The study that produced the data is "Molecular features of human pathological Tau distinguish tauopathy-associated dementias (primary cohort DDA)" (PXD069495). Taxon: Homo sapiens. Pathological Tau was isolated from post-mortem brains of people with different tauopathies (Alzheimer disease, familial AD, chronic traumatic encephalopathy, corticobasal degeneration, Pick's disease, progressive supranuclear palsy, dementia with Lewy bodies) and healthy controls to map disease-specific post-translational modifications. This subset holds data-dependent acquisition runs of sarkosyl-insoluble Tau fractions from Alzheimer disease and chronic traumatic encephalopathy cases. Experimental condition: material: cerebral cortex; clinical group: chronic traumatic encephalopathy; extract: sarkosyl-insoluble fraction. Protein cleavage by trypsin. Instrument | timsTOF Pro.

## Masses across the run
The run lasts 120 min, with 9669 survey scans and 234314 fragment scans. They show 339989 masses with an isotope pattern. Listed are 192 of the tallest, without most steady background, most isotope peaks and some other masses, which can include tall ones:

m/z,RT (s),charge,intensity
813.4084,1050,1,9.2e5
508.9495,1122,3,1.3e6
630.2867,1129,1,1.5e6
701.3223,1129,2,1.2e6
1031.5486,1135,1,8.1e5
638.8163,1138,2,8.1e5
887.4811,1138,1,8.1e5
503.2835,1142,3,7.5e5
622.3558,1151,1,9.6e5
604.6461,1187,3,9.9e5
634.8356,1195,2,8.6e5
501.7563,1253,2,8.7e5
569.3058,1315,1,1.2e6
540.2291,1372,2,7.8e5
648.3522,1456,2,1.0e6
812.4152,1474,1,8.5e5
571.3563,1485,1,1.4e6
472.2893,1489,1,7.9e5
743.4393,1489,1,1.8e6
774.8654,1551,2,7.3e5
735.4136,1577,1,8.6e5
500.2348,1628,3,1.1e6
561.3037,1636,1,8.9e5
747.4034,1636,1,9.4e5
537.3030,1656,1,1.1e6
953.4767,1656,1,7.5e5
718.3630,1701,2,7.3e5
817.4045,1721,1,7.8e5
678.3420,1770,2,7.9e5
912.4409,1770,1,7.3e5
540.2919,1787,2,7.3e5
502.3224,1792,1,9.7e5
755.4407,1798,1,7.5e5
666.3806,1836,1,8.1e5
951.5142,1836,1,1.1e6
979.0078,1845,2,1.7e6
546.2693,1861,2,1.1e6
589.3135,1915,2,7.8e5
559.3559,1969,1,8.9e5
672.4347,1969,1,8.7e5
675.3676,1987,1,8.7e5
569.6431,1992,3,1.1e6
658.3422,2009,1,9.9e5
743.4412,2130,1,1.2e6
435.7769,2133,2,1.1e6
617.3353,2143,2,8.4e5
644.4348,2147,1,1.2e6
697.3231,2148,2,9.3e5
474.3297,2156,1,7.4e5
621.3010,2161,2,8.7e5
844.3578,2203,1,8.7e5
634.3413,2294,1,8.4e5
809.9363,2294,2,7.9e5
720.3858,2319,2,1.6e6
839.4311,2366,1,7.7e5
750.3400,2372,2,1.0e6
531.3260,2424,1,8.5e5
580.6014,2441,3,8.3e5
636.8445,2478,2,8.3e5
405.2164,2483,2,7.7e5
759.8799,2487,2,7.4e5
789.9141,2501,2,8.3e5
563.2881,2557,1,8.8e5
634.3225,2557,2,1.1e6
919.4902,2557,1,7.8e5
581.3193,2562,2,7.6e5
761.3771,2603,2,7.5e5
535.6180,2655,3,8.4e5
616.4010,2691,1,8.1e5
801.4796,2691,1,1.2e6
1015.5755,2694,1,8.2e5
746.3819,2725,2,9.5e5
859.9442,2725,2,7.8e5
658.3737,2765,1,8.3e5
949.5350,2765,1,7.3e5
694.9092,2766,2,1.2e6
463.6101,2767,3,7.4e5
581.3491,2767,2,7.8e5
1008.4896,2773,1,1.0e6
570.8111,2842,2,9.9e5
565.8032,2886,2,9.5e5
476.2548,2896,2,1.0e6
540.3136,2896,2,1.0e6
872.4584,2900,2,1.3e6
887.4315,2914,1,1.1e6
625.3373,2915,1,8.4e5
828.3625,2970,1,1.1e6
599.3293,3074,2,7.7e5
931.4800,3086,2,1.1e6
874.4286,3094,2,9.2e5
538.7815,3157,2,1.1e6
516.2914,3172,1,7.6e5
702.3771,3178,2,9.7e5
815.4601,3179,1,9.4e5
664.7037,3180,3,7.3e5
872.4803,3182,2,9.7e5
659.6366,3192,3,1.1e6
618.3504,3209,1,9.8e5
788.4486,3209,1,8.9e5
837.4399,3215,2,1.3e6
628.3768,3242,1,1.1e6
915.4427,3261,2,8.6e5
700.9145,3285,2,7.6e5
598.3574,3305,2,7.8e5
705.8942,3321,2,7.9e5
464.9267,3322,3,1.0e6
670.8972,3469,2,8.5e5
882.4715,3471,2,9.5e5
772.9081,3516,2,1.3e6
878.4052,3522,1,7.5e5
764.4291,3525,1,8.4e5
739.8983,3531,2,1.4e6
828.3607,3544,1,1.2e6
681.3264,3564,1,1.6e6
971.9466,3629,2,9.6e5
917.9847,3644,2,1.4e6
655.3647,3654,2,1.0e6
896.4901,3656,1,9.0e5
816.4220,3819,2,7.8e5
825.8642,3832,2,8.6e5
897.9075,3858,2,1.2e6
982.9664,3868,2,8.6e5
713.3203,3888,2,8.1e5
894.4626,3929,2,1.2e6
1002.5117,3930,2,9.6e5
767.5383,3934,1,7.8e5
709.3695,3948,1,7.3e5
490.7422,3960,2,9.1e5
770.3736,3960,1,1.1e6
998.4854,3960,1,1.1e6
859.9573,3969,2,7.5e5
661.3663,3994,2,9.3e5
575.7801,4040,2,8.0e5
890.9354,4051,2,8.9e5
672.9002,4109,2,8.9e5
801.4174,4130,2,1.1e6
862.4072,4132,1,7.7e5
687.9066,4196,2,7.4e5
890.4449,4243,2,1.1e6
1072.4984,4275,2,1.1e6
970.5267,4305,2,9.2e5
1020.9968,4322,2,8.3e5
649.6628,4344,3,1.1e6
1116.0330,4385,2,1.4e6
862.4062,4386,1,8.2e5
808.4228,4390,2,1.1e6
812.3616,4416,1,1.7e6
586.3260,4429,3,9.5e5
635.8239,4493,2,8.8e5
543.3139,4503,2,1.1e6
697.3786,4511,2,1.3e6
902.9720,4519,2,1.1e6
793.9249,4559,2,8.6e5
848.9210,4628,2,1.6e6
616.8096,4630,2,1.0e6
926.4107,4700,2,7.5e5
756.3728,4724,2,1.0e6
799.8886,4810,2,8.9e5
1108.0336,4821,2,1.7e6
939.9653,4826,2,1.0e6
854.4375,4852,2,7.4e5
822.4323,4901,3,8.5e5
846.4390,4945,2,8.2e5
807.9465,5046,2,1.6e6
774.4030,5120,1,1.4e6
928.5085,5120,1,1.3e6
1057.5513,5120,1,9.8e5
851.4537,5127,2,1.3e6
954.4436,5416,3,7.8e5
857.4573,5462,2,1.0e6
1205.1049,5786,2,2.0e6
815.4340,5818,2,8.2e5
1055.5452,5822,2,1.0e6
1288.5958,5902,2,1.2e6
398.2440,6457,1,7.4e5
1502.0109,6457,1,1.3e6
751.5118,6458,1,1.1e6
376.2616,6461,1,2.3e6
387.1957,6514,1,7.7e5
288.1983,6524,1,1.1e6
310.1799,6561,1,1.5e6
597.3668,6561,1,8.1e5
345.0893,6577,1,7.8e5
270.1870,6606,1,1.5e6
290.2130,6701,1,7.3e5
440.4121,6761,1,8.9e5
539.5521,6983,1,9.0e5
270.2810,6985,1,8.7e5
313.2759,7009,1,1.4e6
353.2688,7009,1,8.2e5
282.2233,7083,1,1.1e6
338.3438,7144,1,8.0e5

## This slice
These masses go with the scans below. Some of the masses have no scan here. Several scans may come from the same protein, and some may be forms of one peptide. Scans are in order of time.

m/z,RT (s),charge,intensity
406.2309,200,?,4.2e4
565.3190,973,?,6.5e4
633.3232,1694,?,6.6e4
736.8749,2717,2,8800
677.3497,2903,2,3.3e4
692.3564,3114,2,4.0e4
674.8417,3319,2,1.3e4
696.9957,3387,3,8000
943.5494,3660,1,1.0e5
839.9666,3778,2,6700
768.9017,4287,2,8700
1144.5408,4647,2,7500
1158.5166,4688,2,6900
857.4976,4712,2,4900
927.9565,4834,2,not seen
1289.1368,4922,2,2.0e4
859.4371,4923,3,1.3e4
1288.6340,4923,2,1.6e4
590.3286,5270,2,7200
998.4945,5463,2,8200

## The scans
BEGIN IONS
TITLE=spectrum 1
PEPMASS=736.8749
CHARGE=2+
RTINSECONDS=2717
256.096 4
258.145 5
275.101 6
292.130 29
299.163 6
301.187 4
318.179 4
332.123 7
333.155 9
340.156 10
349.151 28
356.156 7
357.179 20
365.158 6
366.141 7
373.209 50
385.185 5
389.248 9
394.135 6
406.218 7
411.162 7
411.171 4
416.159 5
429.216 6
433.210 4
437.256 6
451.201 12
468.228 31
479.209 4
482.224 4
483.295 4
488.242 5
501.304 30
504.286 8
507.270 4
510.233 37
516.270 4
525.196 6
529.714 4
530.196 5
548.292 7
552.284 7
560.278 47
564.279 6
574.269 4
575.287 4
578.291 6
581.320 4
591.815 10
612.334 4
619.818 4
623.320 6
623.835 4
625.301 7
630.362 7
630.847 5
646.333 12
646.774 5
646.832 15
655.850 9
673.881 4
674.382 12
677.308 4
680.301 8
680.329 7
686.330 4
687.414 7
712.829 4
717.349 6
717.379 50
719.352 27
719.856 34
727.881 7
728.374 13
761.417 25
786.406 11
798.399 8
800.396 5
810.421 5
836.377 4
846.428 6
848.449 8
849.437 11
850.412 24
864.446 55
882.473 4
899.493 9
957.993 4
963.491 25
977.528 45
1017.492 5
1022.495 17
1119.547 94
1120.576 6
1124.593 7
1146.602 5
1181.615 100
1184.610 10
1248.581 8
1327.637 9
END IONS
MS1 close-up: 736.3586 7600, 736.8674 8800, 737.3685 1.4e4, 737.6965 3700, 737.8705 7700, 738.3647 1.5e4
ID: YQGFLFSEKPEK
Confidence: secure, 99%
Protein: DNA-dependent protein kinase catalytic subunit (PRKDC, P78527)
What each peak is: y2-H2O = 258.145 | b2-NH3 = 275.101 | b2 = 292.130 | internal GFL = 318.179 | b3-NH3 = 332.123 | internal QGF = 333.155 | b3 = 349.151 | y3 = 373.209 | y4-H2O = 483.295 | y4 = 501.304 | y5-H2O = 612.334 | y11-H2O(2+) = 646.333 | y11-NH3(2+) = 646.832 | y6 = 717.379 | y7-H2O = 846.428 | y7 = 864.446 | y8 = 977.528 | y9 = 1124.593 | y10 = 1181.615

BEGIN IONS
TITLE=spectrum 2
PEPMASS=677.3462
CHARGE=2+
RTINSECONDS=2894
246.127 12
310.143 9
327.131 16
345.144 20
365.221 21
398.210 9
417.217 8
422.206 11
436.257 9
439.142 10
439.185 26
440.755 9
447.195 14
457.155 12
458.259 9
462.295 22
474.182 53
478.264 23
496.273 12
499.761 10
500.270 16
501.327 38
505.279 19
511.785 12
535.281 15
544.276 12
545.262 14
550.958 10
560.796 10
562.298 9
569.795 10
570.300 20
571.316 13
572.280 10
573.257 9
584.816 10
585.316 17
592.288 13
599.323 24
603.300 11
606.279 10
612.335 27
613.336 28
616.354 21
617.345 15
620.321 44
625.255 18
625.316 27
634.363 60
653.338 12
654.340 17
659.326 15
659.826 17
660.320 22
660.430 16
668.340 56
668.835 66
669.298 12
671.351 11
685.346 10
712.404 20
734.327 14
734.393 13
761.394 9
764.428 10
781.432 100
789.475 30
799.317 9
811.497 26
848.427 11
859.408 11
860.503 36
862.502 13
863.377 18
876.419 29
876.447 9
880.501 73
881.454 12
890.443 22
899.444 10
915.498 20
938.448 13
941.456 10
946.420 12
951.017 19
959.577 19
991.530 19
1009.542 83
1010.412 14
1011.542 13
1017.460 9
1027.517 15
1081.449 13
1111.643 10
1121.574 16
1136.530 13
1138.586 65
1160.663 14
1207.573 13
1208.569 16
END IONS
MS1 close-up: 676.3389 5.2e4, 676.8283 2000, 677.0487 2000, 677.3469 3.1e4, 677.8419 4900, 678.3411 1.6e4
ID: NTEEVFRPYAK
Confidence: secure, 99%
Protein: DNA-dependent protein kinase catalytic subunit (PRKDC, P78527)
What each peak is: b3-H2O = 327.131 | b3 = 345.144 | y7(2+) = 440.755 | b4-NH3 = 457.155 | b4 = 474.182 | y4 = 478.264 | y8-H2O(2+) = 496.273 | y8(2+) = 505.279 | y9-H2O(2+) = 560.796 | y9(2+) = 569.795 | b5 = 573.257 | y5-NH3 = 617.345 | y10(2+) = 620.321 | y5 = 634.363 | p-H2O(2+) = 668.340 | p-NH3(2+) = 668.835 | y6 = 781.432 | a7 = 848.427 | b7 = 876.419 | y7 = 880.501 | y8-H2O = 991.530 | y8 = 1009.542 | y9-NH3 = 1121.574 | b9 = 1136.530 | y9 = 1138.586 | b10 = 1207.573 | b10 isotope = 1208.569

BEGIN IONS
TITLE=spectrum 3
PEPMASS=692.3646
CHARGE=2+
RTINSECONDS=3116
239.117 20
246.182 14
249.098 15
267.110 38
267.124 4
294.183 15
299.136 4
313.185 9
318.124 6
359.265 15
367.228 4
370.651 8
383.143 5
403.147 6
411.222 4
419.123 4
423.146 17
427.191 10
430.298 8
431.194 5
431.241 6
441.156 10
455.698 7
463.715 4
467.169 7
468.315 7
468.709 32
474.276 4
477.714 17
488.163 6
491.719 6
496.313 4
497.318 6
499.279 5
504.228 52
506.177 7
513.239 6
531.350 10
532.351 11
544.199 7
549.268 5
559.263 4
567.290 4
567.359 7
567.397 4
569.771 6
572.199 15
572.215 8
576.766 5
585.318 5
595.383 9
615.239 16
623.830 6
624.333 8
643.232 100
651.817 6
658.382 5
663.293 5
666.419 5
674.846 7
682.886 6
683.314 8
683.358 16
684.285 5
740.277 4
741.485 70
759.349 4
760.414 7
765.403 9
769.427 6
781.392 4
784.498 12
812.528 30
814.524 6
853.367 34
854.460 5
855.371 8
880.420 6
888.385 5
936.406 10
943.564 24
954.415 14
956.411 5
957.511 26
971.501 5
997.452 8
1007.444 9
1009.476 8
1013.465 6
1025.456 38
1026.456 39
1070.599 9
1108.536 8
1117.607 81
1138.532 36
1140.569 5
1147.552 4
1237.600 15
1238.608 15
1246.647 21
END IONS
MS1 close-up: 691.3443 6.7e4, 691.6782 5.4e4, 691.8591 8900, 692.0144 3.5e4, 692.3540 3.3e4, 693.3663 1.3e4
ID: HEC(pam)MAPLTALVK
Confidence: secure, 99%
Protein: DNA-dependent protein kinase catalytic subunit (PRKDC, P78527)
What each peak is: a2 = 239.117 | y2 = 246.182 | b2-H2O = 249.098 | b2 = 267.110 | y3 = 359.265 | b6(2+) = 370.651 | b3-H2O = 423.146 | b7(2+) = 427.191 | y4 = 430.298 | b3 = 441.156 | b8-H2O(2+) = 468.709 | b8(2+) = 477.714 | internal PLTAL = 496.313 | b9-H2O(2+) = 504.228 | internal EC(pam)MA = 506.177 | b9(2+) = 513.239 | y5 = 531.350 | a4 = 544.199 | b10(2+) = 569.771 | b4 = 572.199 | internal PLTALV = 595.383 | a5 = 615.239 | y11(2+) = 623.830 | y11(2+) isotope = 624.333 | b5 = 643.232 | p-H2O(2+) = 683.358 | b6 = 740.277 | y7 = 741.485 | y8 = 812.528 | b7 = 853.367 | b8-H2O = 936.406 | y9 = 943.564 | b8 = 954.415 | a9 = 997.452 | b9-H2O = 1007.444 | b9 = 1025.456 | b9 isotope = 1026.456 | y10 = 1117.607 | b10 = 1138.532 | b11 = 1237.600 | b11 isotope = 1238.608 | y11 = 1246.647

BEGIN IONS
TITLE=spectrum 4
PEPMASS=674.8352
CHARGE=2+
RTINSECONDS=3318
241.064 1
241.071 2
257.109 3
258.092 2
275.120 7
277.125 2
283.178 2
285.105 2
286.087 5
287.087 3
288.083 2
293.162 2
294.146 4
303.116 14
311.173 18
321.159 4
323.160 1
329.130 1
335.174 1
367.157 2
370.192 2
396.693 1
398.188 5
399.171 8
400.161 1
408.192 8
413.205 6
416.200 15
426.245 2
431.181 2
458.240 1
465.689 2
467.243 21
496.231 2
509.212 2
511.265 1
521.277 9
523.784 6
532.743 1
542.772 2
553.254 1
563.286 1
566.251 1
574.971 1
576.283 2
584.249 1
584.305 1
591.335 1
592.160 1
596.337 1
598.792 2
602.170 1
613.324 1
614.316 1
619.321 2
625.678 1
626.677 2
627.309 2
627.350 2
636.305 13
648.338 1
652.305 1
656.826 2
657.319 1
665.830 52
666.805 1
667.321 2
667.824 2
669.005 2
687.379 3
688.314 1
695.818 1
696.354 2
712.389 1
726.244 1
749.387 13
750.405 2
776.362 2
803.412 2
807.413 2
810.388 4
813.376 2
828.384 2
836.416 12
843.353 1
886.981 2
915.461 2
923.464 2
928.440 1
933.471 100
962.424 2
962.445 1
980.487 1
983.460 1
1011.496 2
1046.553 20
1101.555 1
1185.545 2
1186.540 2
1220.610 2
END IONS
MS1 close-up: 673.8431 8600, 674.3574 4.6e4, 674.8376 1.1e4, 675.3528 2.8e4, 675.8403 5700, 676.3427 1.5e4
ID: QC(pam)LPSLDLSC(pam)K
Confidence: secure, 99%
Protein: DNA-dependent protein kinase catalytic subunit (PRKDC, P78527)
What each peak is: a2 = 275.120 | b2-H2O = 285.105 | b2-NH3 = 286.087 | b2 = 303.116 | y2 = 321.159 | b3-H2O = 398.188 | b3-NH3 = 399.171 | y3 = 408.192 | internal PSLD = 413.205 | b3 = 416.200 | y8-H2O(2+) = 458.240 | y8(2+) = 467.243 | b4-NH3 = 496.231 | y4 = 521.277 | y9(2+) = 523.784 | internal PSLDLS = 613.324 | y5 = 636.305 | p-H2O(2+) = 665.830 | y6 = 749.387 | b7-H2O = 810.388 | b7 = 828.384 | y7 = 836.416 | y8-H2O = 915.461 | b8-H2O = 923.464 | y8 = 933.471 | b9-NH3 = 1011.496 | y9 = 1046.553 | b10-NH3 = 1185.545 | b10-NH3 isotope = 1186.540 | y10 = 1220.610

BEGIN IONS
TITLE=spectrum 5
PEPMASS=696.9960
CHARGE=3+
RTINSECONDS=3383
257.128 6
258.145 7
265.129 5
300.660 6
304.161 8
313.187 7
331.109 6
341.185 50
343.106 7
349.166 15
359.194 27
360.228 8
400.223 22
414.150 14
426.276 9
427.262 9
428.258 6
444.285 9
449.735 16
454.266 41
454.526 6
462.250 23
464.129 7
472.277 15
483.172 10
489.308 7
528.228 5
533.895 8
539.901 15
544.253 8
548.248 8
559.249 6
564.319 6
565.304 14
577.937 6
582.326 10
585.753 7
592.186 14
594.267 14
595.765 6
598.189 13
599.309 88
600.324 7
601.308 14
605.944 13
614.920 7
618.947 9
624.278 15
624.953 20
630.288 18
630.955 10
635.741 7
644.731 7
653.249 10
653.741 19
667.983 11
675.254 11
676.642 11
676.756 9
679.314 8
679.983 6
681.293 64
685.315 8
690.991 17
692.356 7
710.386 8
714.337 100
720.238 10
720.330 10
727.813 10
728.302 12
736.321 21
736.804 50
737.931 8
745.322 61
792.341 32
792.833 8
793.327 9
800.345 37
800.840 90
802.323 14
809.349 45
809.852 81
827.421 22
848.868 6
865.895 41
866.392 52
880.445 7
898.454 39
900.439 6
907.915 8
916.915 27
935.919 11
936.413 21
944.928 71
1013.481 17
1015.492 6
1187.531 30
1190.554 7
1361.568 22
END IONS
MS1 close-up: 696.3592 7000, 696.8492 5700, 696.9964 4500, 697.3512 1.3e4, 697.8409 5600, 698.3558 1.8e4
ID: SLGTIQQC(pam)C(pam)DAIDHLC(pam)R
Confidence: secure, 99%
Protein: DNA-dependent protein kinase catalytic subunit (PRKDC, P78527)
What each peak is: b3 = 258.145 | b4-H2O = 341.185 | y2 = 349.166 | b4 = 359.194 | a5 = 444.285 | y7(2+) = 449.735 | b5-H2O = 454.266 | y3 = 462.250 | internal C(pam)C(pam)D = 464.129 | b5 = 472.277 | internal IQQC(pam) = 544.253 | b6-H2O = 582.326 | y9-NH3(2+) = 585.753 | internal QC(pam)C(pam)D = 592.186 | y9(2+) = 594.267 | y4 = 599.309 | y15(3+) = 630.288 | y16(3+) = 667.983 | y10(2+) = 681.293 | p-H2O(3+) = 690.991 | b7-H2O = 710.386 | y5 = 714.337 | y11-H2O(2+) = 736.321 | y11-NH3(2+) = 736.804 | y11(2+) = 745.322 | y12-H2O(2+) = 800.345 | y12-NH3(2+) = 800.840 | y12(2+) = 809.349 | y12(2+) isotope = 809.852 | y6 = 827.421 | y13(2+) = 865.895 | y13(2+) isotope = 866.392 | y7-H2O = 880.445 | y7 = 898.454 | y15-H2O(2+) = 935.919 | y15-NH3(2+) = 936.413 | y15(2+) = 944.928 | y8 = 1013.481 | y9 = 1187.531 | y10 = 1361.568

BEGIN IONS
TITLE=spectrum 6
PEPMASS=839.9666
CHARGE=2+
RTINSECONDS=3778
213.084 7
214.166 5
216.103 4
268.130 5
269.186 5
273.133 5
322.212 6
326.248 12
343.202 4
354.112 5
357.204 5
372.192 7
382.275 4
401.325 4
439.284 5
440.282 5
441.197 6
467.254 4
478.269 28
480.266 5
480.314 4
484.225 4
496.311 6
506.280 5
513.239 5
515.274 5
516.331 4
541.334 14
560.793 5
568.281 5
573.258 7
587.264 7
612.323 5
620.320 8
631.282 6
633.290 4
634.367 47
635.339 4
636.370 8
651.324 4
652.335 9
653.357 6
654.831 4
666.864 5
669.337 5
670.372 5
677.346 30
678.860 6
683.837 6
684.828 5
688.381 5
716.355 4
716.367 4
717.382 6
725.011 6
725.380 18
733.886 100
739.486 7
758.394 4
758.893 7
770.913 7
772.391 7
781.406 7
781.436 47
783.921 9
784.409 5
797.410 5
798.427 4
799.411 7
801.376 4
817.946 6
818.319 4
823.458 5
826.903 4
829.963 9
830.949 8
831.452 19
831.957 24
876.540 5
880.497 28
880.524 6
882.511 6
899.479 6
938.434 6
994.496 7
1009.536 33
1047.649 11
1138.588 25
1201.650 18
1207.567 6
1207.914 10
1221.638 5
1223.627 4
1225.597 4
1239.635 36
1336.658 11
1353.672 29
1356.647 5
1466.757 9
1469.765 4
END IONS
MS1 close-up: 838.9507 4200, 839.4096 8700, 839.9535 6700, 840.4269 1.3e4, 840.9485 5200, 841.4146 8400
Compared with scan 2, the neutral mass is about 325.24 Da heavier. The peaks in common include scan 2's y4, y5, y6, y7, y8, y9 and y10(2+). Moved by the same mass: that scan's b3 to 670.372 (b6 here), b4 to 799.411 (b7 here), b7 to 1201.650 (b10 here).
ID: LVINTEEVFRPYAK
Confidence: secure, 99%
Protein: DNA-dependent protein kinase catalytic subunit (PRKDC, P78527)
What each peak is: b3 = 326.248 | b4 = 440.282 | y4 = 478.269 | b5 = 541.334 | y9-H2O(2+) = 560.793 | y10(2+) = 620.320 | y5 = 634.367 | b6-NH3 = 653.357 | b6 = 670.372 | y11(2+) = 677.346 | y12-NH3(2+) = 725.380 | y12(2+) = 733.886 | b13-NH3(2+) = 758.394 | b13-NH3(2+) isotope = 758.893 | b7-H2O = 781.406 | y6 = 781.436 | b7 = 799.411 | p-H2O(2+) = 830.949 | p-NH3(2+) = 831.452 | p-NH3(2+) isotope = 831.957 | y7 = 880.497 | y8 = 1009.536 | y9 = 1138.588 | b10 = 1201.650 | y10-H2O = 1221.638 | y10 = 1239.635 | y11-NH3 = 1336.658 | y11 = 1353.672 | y12 = 1466.757

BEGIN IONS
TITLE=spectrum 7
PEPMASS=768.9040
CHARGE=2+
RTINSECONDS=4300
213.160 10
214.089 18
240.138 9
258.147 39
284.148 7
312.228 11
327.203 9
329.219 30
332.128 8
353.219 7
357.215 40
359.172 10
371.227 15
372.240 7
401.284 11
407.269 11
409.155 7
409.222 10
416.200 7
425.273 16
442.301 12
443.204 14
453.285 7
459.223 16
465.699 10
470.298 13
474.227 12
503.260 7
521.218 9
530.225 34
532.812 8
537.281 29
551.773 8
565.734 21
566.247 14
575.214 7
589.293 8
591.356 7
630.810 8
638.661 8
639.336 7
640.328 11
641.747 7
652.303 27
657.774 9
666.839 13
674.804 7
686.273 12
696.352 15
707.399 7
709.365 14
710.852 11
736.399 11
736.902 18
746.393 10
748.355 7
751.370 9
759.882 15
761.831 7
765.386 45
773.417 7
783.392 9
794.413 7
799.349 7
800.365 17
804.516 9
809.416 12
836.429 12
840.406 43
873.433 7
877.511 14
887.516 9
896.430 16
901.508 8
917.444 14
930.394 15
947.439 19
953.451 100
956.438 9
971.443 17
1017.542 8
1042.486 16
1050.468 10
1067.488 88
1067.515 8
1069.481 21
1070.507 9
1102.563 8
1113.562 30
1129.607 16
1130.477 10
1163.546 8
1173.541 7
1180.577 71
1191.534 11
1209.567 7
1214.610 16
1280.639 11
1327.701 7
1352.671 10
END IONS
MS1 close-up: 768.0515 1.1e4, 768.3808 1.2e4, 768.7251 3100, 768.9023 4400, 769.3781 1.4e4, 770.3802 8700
ID: VSAVLNGMLDQSFR
Confidence: secure, 99%
Protein: DNA-dependent protein kinase catalytic subunit (PRKDC, P78527)
What each peak is: b3-H2O = 240.138 | b3 = 258.147 | internal VLN = 327.203 | a4 = 329.219 | b4 = 357.215 | internal SAVL = 371.227 | y3 = 409.222 | a5 = 442.301 | b5 = 470.298 | y4 = 537.281 | y11(2+) = 640.328 | y5 = 652.303 | y12-H2O(2+) = 666.839 | y13-NH3(2+) = 710.852 | y6-NH3 = 748.355 | p-H2O(2+) = 759.882 | y6 = 765.386 | y7 = 896.430 | y8 = 953.451 | y9-NH3 = 1050.468 | y9 = 1067.488 | y10-NH3 = 1163.546 | y10 = 1180.577

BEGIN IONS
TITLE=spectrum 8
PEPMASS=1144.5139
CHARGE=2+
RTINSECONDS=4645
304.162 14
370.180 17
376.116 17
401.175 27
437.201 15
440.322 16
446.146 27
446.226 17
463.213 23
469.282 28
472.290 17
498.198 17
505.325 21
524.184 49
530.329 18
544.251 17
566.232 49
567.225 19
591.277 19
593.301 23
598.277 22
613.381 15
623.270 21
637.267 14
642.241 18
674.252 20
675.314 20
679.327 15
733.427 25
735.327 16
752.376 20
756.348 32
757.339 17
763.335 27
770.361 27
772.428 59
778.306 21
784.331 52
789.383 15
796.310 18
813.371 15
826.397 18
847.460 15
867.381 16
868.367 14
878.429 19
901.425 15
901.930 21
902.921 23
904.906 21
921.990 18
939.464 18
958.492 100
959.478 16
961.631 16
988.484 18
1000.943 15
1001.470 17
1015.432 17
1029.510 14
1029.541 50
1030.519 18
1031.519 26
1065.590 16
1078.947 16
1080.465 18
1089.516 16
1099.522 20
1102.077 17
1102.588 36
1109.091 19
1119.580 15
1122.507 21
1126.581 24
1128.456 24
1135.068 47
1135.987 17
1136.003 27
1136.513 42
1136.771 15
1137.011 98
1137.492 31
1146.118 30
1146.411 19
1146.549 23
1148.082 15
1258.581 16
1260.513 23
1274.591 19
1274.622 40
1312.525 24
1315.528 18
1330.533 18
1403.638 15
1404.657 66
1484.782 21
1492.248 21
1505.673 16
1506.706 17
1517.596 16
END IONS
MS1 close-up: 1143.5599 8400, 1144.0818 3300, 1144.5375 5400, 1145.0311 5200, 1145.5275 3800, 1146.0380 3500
ID: LC(pam)YDAFTENMAGENQLLER
Confidence: secure, 99%
Protein: DNA-dependent protein kinase catalytic subunit (PRKDC, P78527)
What each peak is: y2 = 304.162 | y4 = 530.329 | b4 = 566.232 | b5 = 637.267 | y6 = 772.428 | b6 = 784.331 | y14(2+) = 826.397 | b7-H2O = 867.381 | y8 = 958.492 | y17(2+) = 1000.943 | y9 = 1029.541 | b9 = 1128.456 | p-NH3(2+) = 1136.003 | p-NH3(2+) isotope = 1136.513 | p-NH3(2+) 2nd isotope = 1137.011 | y11 = 1274.622 | b11-H2O = 1312.525 | b11 = 1330.533 | y12 = 1403.638

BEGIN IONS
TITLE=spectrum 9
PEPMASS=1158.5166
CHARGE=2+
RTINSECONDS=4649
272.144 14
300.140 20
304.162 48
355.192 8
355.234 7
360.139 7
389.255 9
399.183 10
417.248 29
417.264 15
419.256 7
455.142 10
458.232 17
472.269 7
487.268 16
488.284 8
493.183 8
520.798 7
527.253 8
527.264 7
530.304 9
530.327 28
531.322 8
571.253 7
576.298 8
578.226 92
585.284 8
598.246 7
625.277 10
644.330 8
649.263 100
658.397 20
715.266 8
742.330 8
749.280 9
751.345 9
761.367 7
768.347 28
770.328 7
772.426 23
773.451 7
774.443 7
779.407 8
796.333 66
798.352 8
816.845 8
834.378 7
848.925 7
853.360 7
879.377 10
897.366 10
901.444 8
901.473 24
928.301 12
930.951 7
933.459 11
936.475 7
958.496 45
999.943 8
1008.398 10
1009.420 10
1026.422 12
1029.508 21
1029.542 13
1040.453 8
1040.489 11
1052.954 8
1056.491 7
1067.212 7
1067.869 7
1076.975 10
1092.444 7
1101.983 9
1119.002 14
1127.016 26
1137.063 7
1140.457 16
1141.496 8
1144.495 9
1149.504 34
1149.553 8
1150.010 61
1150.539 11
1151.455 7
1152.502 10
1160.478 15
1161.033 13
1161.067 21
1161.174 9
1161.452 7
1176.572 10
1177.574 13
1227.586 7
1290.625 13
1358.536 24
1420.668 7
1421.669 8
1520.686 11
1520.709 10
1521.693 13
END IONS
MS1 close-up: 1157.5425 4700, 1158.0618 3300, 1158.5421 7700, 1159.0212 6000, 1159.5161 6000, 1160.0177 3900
Relative to scan 8, the neutral mass is about 28.01 Da heavier. The peaks in common include scan 8's y2, y4, y6, y8 and y9. Moved by the same mass: that scan's b11 to 1358.536.
ID: (fo)-LC(pam)YDAFTENMAGENQLLER
Confidence: favoured, 80%
Close rivals: LC(pam)YDAFT(fo)ENMAGENQLLER, outside chance, 10%
Positional isomers that this scan does not fully resolve.
Protein: DNA-dependent protein kinase catalytic subunit (PRKDC, P78527)
What each peak is for the leading candidate: y2 = 304.162 | internal QLL = 355.234 | y3 = 417.248 | y4 = 530.327 | y5 = 658.397 | y6 = 772.426 | y7 = 901.473 | y8 = 958.496 | y9 = 1029.542 | p-H2O(2+) = 1149.504 | p-NH3(2+) = 1150.010 | b11 = 1358.536

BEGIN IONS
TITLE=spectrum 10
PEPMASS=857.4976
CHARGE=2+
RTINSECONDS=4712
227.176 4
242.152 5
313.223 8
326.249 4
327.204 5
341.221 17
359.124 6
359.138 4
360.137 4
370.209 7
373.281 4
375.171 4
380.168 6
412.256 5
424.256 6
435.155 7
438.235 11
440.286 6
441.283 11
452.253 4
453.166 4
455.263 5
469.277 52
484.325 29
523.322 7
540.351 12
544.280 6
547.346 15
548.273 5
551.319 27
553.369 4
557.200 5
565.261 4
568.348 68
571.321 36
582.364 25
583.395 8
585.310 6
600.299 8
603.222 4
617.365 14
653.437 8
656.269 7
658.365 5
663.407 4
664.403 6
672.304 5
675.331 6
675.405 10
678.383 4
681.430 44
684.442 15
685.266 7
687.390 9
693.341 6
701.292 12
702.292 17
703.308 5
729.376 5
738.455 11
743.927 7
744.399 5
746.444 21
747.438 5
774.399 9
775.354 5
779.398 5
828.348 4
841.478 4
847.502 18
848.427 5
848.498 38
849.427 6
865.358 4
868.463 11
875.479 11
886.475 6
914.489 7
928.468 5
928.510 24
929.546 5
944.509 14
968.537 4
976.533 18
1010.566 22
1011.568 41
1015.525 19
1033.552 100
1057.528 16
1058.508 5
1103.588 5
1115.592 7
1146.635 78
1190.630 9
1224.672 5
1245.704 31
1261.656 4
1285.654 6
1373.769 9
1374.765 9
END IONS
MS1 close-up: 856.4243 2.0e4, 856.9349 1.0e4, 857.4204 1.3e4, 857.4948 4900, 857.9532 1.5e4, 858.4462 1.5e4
ID: VGALQVLGTEAQSSLLK
Confidence: secure, 99%
Protein: DNA-dependent protein kinase catalytic subunit (PRKDC, P78527)
What each peak is: internal LL = 227.176 | internal LQ = 242.152 | a4 = 313.223 | b4 = 341.221 | internal GALQ = 370.209 | y3 = 373.281 | internal ALQV = 412.256 | a5 = 441.283 | b5-NH3 = 452.253 | b5 = 469.277 | a6 = 540.351 | y5 = 547.346 | b6-NH3 = 551.319 | b6 = 568.348 | a7 = 653.437 | b7-NH3 = 664.403 | y6 = 675.405 | y13-H2O(2+) = 678.383 | b7 = 681.430 | y13(2+) = 687.390 | b8 = 738.455 | y14(2+) = 743.927 | y7 = 746.444 | p-H2O(2+) = 848.498 | y8 = 875.479 | b10 = 968.537 | y9 = 976.533 | y10 = 1033.552 | y11 = 1146.635 | y12 = 1245.704 | y13 = 1373.769 | y13 isotope = 1374.765

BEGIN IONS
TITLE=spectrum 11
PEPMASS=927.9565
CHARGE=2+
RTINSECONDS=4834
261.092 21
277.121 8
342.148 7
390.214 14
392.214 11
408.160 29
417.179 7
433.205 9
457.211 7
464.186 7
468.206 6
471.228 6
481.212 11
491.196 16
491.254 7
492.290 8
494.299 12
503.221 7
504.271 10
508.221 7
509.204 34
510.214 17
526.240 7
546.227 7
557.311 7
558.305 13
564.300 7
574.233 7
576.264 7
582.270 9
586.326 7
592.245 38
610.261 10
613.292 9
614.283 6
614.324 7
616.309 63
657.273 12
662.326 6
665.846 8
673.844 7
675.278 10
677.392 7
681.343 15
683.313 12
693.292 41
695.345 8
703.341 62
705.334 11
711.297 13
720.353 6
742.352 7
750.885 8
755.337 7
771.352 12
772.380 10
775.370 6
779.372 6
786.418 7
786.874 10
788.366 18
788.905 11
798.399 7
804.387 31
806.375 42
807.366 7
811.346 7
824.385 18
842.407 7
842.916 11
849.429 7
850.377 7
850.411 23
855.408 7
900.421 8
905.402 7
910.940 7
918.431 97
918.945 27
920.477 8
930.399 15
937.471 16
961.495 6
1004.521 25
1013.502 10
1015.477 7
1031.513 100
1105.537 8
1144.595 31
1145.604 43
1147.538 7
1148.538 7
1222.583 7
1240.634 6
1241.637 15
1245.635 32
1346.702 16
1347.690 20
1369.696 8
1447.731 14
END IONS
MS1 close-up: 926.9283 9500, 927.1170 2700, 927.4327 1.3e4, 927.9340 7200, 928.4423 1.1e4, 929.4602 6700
ID: MEFTTTLLNTSPEGWK
Confidence: secure, 99%
Protein: DNA-dependent protein kinase catalytic subunit (PRKDC, P78527)
What each peak is: b2 = 261.092 | y3 = 390.214 | b3 = 408.160 | a4 = 481.212 | b4-H2O = 491.196 | b4 = 509.204 | y10-NH3(2+) = 564.300 | b5-H2O = 592.245 | b5 = 610.261 | y11-H2O(2+) = 614.324 | y5 = 616.309 | y12(2+) = 673.844 | b6-H2O = 693.292 | y6 = 703.341 | b6 = 711.297 | y14-H2O(2+) = 788.905 | y7 = 804.387 | b7-H2O = 806.375 | b7 = 824.385 | y8-H2O = 900.421 | y8 = 918.431 | p-H2O(2+) = 918.945 | b8 = 937.471 | y9-H2O = 1013.502 | y9 = 1031.513 | y10 = 1144.595 | y10 isotope = 1145.604 | b11-NH3 = 1222.583 | y11 = 1245.635 | y12 = 1346.702 | y13 = 1447.731

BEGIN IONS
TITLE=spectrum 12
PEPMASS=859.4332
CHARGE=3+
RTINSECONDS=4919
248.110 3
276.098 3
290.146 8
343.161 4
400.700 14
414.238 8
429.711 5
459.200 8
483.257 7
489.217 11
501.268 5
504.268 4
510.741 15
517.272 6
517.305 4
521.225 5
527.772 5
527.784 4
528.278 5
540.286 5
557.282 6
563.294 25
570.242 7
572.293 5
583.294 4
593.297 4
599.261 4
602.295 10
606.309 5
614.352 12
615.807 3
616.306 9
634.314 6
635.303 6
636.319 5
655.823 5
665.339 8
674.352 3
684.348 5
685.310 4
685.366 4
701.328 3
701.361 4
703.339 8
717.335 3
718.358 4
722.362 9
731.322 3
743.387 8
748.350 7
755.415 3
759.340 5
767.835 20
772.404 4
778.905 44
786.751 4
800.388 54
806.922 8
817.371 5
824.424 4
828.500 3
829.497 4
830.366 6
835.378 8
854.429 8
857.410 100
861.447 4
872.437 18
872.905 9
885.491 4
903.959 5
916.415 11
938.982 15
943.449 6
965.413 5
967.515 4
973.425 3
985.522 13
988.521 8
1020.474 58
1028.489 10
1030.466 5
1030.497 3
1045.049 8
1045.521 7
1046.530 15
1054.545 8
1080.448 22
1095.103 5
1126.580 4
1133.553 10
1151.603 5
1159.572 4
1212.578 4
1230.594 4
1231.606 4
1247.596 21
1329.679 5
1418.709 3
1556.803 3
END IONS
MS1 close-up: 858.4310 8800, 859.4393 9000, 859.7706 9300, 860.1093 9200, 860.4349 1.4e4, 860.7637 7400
ID: ITAQSIEELC(pam)AVNLYGPDAQVDR
Confidence: secure, 99%
Protein: DNA-dependent protein kinase catalytic subunit (PRKDC, P78527)
What each peak is: y2 = 290.146 | y6-H2O(2+) = 343.161 | y7(2+) = 400.700 | b4 = 414.238 | internal C(pam)AVN = 459.200 | b5-H2O = 483.257 | b5 = 501.268 | y9(2+) = 510.741 | y4 = 517.272 | b6 = 614.352 | y6 = 703.339 | b7 = 743.387 | y7 = 800.388 | b8-H2O = 854.429 | y8 = 857.410 | b8 = 872.437 | b9-H2O = 967.515 | b9 = 985.522 | y9 = 1020.474 | y10 = 1133.553 | b10 = 1159.572 | b11-H2O = 1212.578 | b11 = 1230.594 | b11 isotope = 1231.606 | y11 = 1247.596 | b12 = 1329.679 | b14 = 1556.803

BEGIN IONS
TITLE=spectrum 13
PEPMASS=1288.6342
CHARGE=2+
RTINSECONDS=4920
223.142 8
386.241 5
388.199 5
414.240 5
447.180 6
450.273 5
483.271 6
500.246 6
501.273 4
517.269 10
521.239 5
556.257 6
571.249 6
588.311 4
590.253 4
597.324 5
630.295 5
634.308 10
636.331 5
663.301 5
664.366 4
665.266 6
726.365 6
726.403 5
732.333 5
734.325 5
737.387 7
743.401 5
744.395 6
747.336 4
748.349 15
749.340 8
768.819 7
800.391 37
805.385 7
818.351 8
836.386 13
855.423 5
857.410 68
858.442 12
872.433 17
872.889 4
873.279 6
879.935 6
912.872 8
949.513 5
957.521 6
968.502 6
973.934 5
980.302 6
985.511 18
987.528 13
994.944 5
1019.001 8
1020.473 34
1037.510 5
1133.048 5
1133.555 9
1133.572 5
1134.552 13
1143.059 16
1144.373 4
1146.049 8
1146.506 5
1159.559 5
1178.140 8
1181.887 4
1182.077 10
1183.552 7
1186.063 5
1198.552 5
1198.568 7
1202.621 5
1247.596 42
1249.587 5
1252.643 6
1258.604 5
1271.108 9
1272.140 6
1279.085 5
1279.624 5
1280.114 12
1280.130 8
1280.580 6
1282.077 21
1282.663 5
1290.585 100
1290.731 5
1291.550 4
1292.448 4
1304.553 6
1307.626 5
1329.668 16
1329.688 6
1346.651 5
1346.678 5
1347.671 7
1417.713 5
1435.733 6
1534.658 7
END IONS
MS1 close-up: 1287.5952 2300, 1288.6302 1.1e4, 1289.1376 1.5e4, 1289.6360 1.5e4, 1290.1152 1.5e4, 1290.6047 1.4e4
Same neutral mass as scan 12, at another charge and at about the same time. The peaks in common include scan 12's b10, b12, y4, y7, y8, y9, y10 and y11.
ID: ITAQSIEELC(pam)AVNLYGPDAQVDR
Confidence: secure, 99%
Protein: DNA-dependent protein kinase catalytic subunit (PRKDC, P78527)
What each peak is: a4 = 386.241 | b4 = 414.240 | y4-NH3 = 500.246 | b5 = 501.273 | y4 = 517.269 | y5 = 588.311 | b6-NH3 = 597.324 | b7-NH3 = 726.365 | b7 = 743.401 | y7 = 800.391 | b8-NH3 = 855.423 | y8 = 857.410 | b8 = 872.433 | a9 = 957.521 | b9-NH3 = 968.502 | b9 = 985.511 | y9 = 1020.473 | y10 = 1133.555 | y20(2+) = 1146.049 | b10 = 1159.559 | y11 = 1247.596 | p-H2O(2+) = 1279.624 | p-NH3(2+) = 1280.130 | b12 = 1329.668 | y12 = 1346.678 | y12 isotope = 1347.671 | y13 = 1417.713

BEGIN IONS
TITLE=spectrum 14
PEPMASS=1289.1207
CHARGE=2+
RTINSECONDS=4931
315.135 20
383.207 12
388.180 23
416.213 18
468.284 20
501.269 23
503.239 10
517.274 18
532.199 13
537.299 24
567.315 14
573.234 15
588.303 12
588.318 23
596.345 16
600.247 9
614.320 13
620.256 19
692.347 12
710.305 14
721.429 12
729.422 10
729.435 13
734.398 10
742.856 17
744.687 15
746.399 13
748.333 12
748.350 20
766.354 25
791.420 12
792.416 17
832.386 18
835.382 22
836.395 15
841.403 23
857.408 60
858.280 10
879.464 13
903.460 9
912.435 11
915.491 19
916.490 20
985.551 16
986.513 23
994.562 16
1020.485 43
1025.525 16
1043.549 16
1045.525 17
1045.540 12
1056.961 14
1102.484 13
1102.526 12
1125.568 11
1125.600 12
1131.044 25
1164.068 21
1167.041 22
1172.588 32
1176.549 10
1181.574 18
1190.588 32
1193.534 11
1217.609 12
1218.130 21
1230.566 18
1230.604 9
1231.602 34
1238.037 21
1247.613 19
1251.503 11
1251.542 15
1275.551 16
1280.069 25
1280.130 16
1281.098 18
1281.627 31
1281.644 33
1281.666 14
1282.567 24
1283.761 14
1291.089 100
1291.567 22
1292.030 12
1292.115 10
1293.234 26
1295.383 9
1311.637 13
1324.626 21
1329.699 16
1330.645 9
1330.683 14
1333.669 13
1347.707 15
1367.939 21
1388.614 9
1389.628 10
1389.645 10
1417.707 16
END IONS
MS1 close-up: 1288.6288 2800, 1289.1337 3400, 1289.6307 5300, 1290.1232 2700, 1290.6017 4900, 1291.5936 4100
ID: ITAQSIEELC(pam)AVNLYGPDAQVDR via the M+1 peak
Confidence: uncertain, 55%
Protein: DNA-dependent protein kinase catalytic subunit (PRKDC, P78527), if the peptide is right
What each peak is: b5 = 501.269 | y4 = 517.274 | y5 = 588.303 | b6-H2O = 596.345 | y8 = 857.408 | y9 = 1020.485 | y21(2+) = 1181.574 | y11-NH3 = 1230.566 | b11 = 1230.604 | b11 isotope = 1231.602 | y11 = 1247.613 | p-NH3(2+) = 1280.130 | y13 = 1417.707

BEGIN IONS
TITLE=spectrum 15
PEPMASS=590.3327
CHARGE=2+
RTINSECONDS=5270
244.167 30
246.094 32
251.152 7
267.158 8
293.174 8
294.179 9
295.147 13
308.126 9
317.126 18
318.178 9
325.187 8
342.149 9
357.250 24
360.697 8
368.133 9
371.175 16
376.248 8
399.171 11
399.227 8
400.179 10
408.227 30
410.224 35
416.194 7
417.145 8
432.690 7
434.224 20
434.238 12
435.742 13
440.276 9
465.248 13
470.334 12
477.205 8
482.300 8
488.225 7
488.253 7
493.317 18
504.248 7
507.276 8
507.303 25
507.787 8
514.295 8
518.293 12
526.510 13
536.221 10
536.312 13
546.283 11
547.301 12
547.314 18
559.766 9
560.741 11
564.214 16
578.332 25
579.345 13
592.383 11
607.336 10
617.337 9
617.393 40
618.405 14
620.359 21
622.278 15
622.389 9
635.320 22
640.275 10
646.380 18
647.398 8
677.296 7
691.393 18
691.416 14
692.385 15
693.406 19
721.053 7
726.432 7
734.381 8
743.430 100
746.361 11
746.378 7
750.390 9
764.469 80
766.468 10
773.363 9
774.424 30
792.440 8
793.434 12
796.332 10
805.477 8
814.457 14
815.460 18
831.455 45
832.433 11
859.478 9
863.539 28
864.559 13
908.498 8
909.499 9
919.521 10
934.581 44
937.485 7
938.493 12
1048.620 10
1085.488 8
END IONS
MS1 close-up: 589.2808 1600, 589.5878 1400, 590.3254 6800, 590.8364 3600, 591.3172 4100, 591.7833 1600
ID: MNAVFFLLPK
Confidence: secure, 99%
Protein: DNA-dependent protein kinase catalytic subunit (PRKDC, P78527)
What each peak is: y2 = 244.167 | b2 = 246.094 | b3 = 317.126 | y3 = 357.250 | b4-NH3 = 399.171 | internal FFL = 408.227 | b4 = 416.194 | internal AVFF = 465.248 | y4 = 470.334 | y5 = 617.393 | y6 = 764.469 | y7 = 863.539 | y8 = 934.581 | y9 = 1048.620

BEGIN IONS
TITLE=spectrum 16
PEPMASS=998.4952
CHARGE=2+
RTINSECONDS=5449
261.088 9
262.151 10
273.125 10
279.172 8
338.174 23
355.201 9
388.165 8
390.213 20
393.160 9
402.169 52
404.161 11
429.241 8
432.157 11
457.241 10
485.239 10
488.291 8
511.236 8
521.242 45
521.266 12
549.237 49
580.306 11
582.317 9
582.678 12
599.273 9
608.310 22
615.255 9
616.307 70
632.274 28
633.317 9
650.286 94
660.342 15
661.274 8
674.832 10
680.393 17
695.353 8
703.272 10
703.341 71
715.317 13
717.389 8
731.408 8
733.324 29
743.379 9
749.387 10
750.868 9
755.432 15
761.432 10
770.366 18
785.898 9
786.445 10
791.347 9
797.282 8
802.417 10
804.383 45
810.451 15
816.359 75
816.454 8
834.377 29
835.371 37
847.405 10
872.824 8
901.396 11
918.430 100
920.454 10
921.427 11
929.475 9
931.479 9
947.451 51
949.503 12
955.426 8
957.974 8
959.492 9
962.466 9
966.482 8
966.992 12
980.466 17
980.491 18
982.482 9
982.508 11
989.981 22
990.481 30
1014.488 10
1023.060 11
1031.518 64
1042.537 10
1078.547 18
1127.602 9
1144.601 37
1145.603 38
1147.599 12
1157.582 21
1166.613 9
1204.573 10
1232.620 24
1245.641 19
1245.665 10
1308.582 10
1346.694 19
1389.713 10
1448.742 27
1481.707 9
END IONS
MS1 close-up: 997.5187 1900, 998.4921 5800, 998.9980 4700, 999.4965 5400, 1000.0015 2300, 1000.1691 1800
Compared with scan 11, the neutral mass is about 141.08 Da heavier. Recurring here: that scan's y5, y6, y7, y8, y9, y10, y11 and y12. Shifted by that mass: scan 11's b2 to 402.169 (b3 here), b3 to 549.237 (b4 here), b4 to 650.286 (b5 here), b8 to 1078.547 (b9 here).
ID: (fo)-IMEFTTTLLNTSPEGWK
Confidence: probable, 90%
Protein: DNA-dependent protein kinase catalytic subunit (PRKDC, P78527)
What each peak is: internal ME = 261.088 | b2 = 273.125 | y3 = 390.213 | b3 = 402.169 | a4 = 521.242 | b4 = 549.237 | y5 = 616.307 | b5-H2O = 632.274 | b5 = 650.286 | y6 = 703.341 | b6-H2O = 733.324 | y7 = 804.383 | b7-H2O = 834.377 | y8-NH3 = 901.396 | y8 = 918.430 | b8-H2O = 947.451 | p-NH3(2+) = 989.981 | p-NH3(2+) isotope = 990.481 | y9-NH3 = 1014.488 | y9 = 1031.518 | b9 = 1078.547 | y10 = 1144.601 | y10 isotope = 1145.603 | y11 = 1245.641 | y12 = 1346.694

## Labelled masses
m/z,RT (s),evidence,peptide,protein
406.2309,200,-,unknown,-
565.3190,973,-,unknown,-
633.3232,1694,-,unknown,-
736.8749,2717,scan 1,YQGFLFSEKPEK,PRKDC
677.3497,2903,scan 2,NTEEVFRPYAK,PRKDC
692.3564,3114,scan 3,HEC(pam)MAPLTALVK,PRKDC
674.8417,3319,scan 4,QC(pam)LPSLDLSC(pam)K,PRKDC
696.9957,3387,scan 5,SLGTIQQC(pam)C(pam)DAIDHLC(pam)R,PRKDC
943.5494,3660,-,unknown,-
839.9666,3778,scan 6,LVINTEEVFRPYAK,PRKDC
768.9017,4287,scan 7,VSAVLNGMLDQSFR,PRKDC
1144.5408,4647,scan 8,LC(pam)YDAFTENMAGENQLLER,PRKDC
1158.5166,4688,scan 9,(fo)-LC(pam)YDAFTENMAGENQLLER (site uncertain),PRKDC
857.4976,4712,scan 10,VGALQVLGTEAQSSLLK,PRKDC
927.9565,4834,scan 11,MEFTTTLLNTSPEGWK,PRKDC
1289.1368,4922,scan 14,ITAQSIEELC(pam)AVNLYGPDAQVDR via the M+1 peak (uncertain),"PRKDC, if the peptide is right"
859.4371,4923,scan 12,ITAQSIEELC(pam)AVNLYGPDAQVDR,PRKDC
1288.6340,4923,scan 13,ITAQSIEELC(pam)AVNLYGPDAQVDR,PRKDC
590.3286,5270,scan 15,MNAVFFLLPK,PRKDC
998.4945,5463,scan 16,(fo)-IMEFTTTLLNTSPEGWK,PRKDC

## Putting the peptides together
- Scans 1, 2, 3, 4, 5, 6, 7, 8, 9, 10, 11, 12, 13, 15 and 16: 13 peptides of DNA-dependent protein kinase catalytic subunit (PRKDC, P78527). These scans cover residues 1120-1136, 1276-1292, 1341-1357, 1423-1445, 1498-1508, 1593-1606, 1918-1936, 1962-1973, 2091-2102, 2149-2162 and 2379-2388 of its 4128 residues. Scan 14 may belong here too.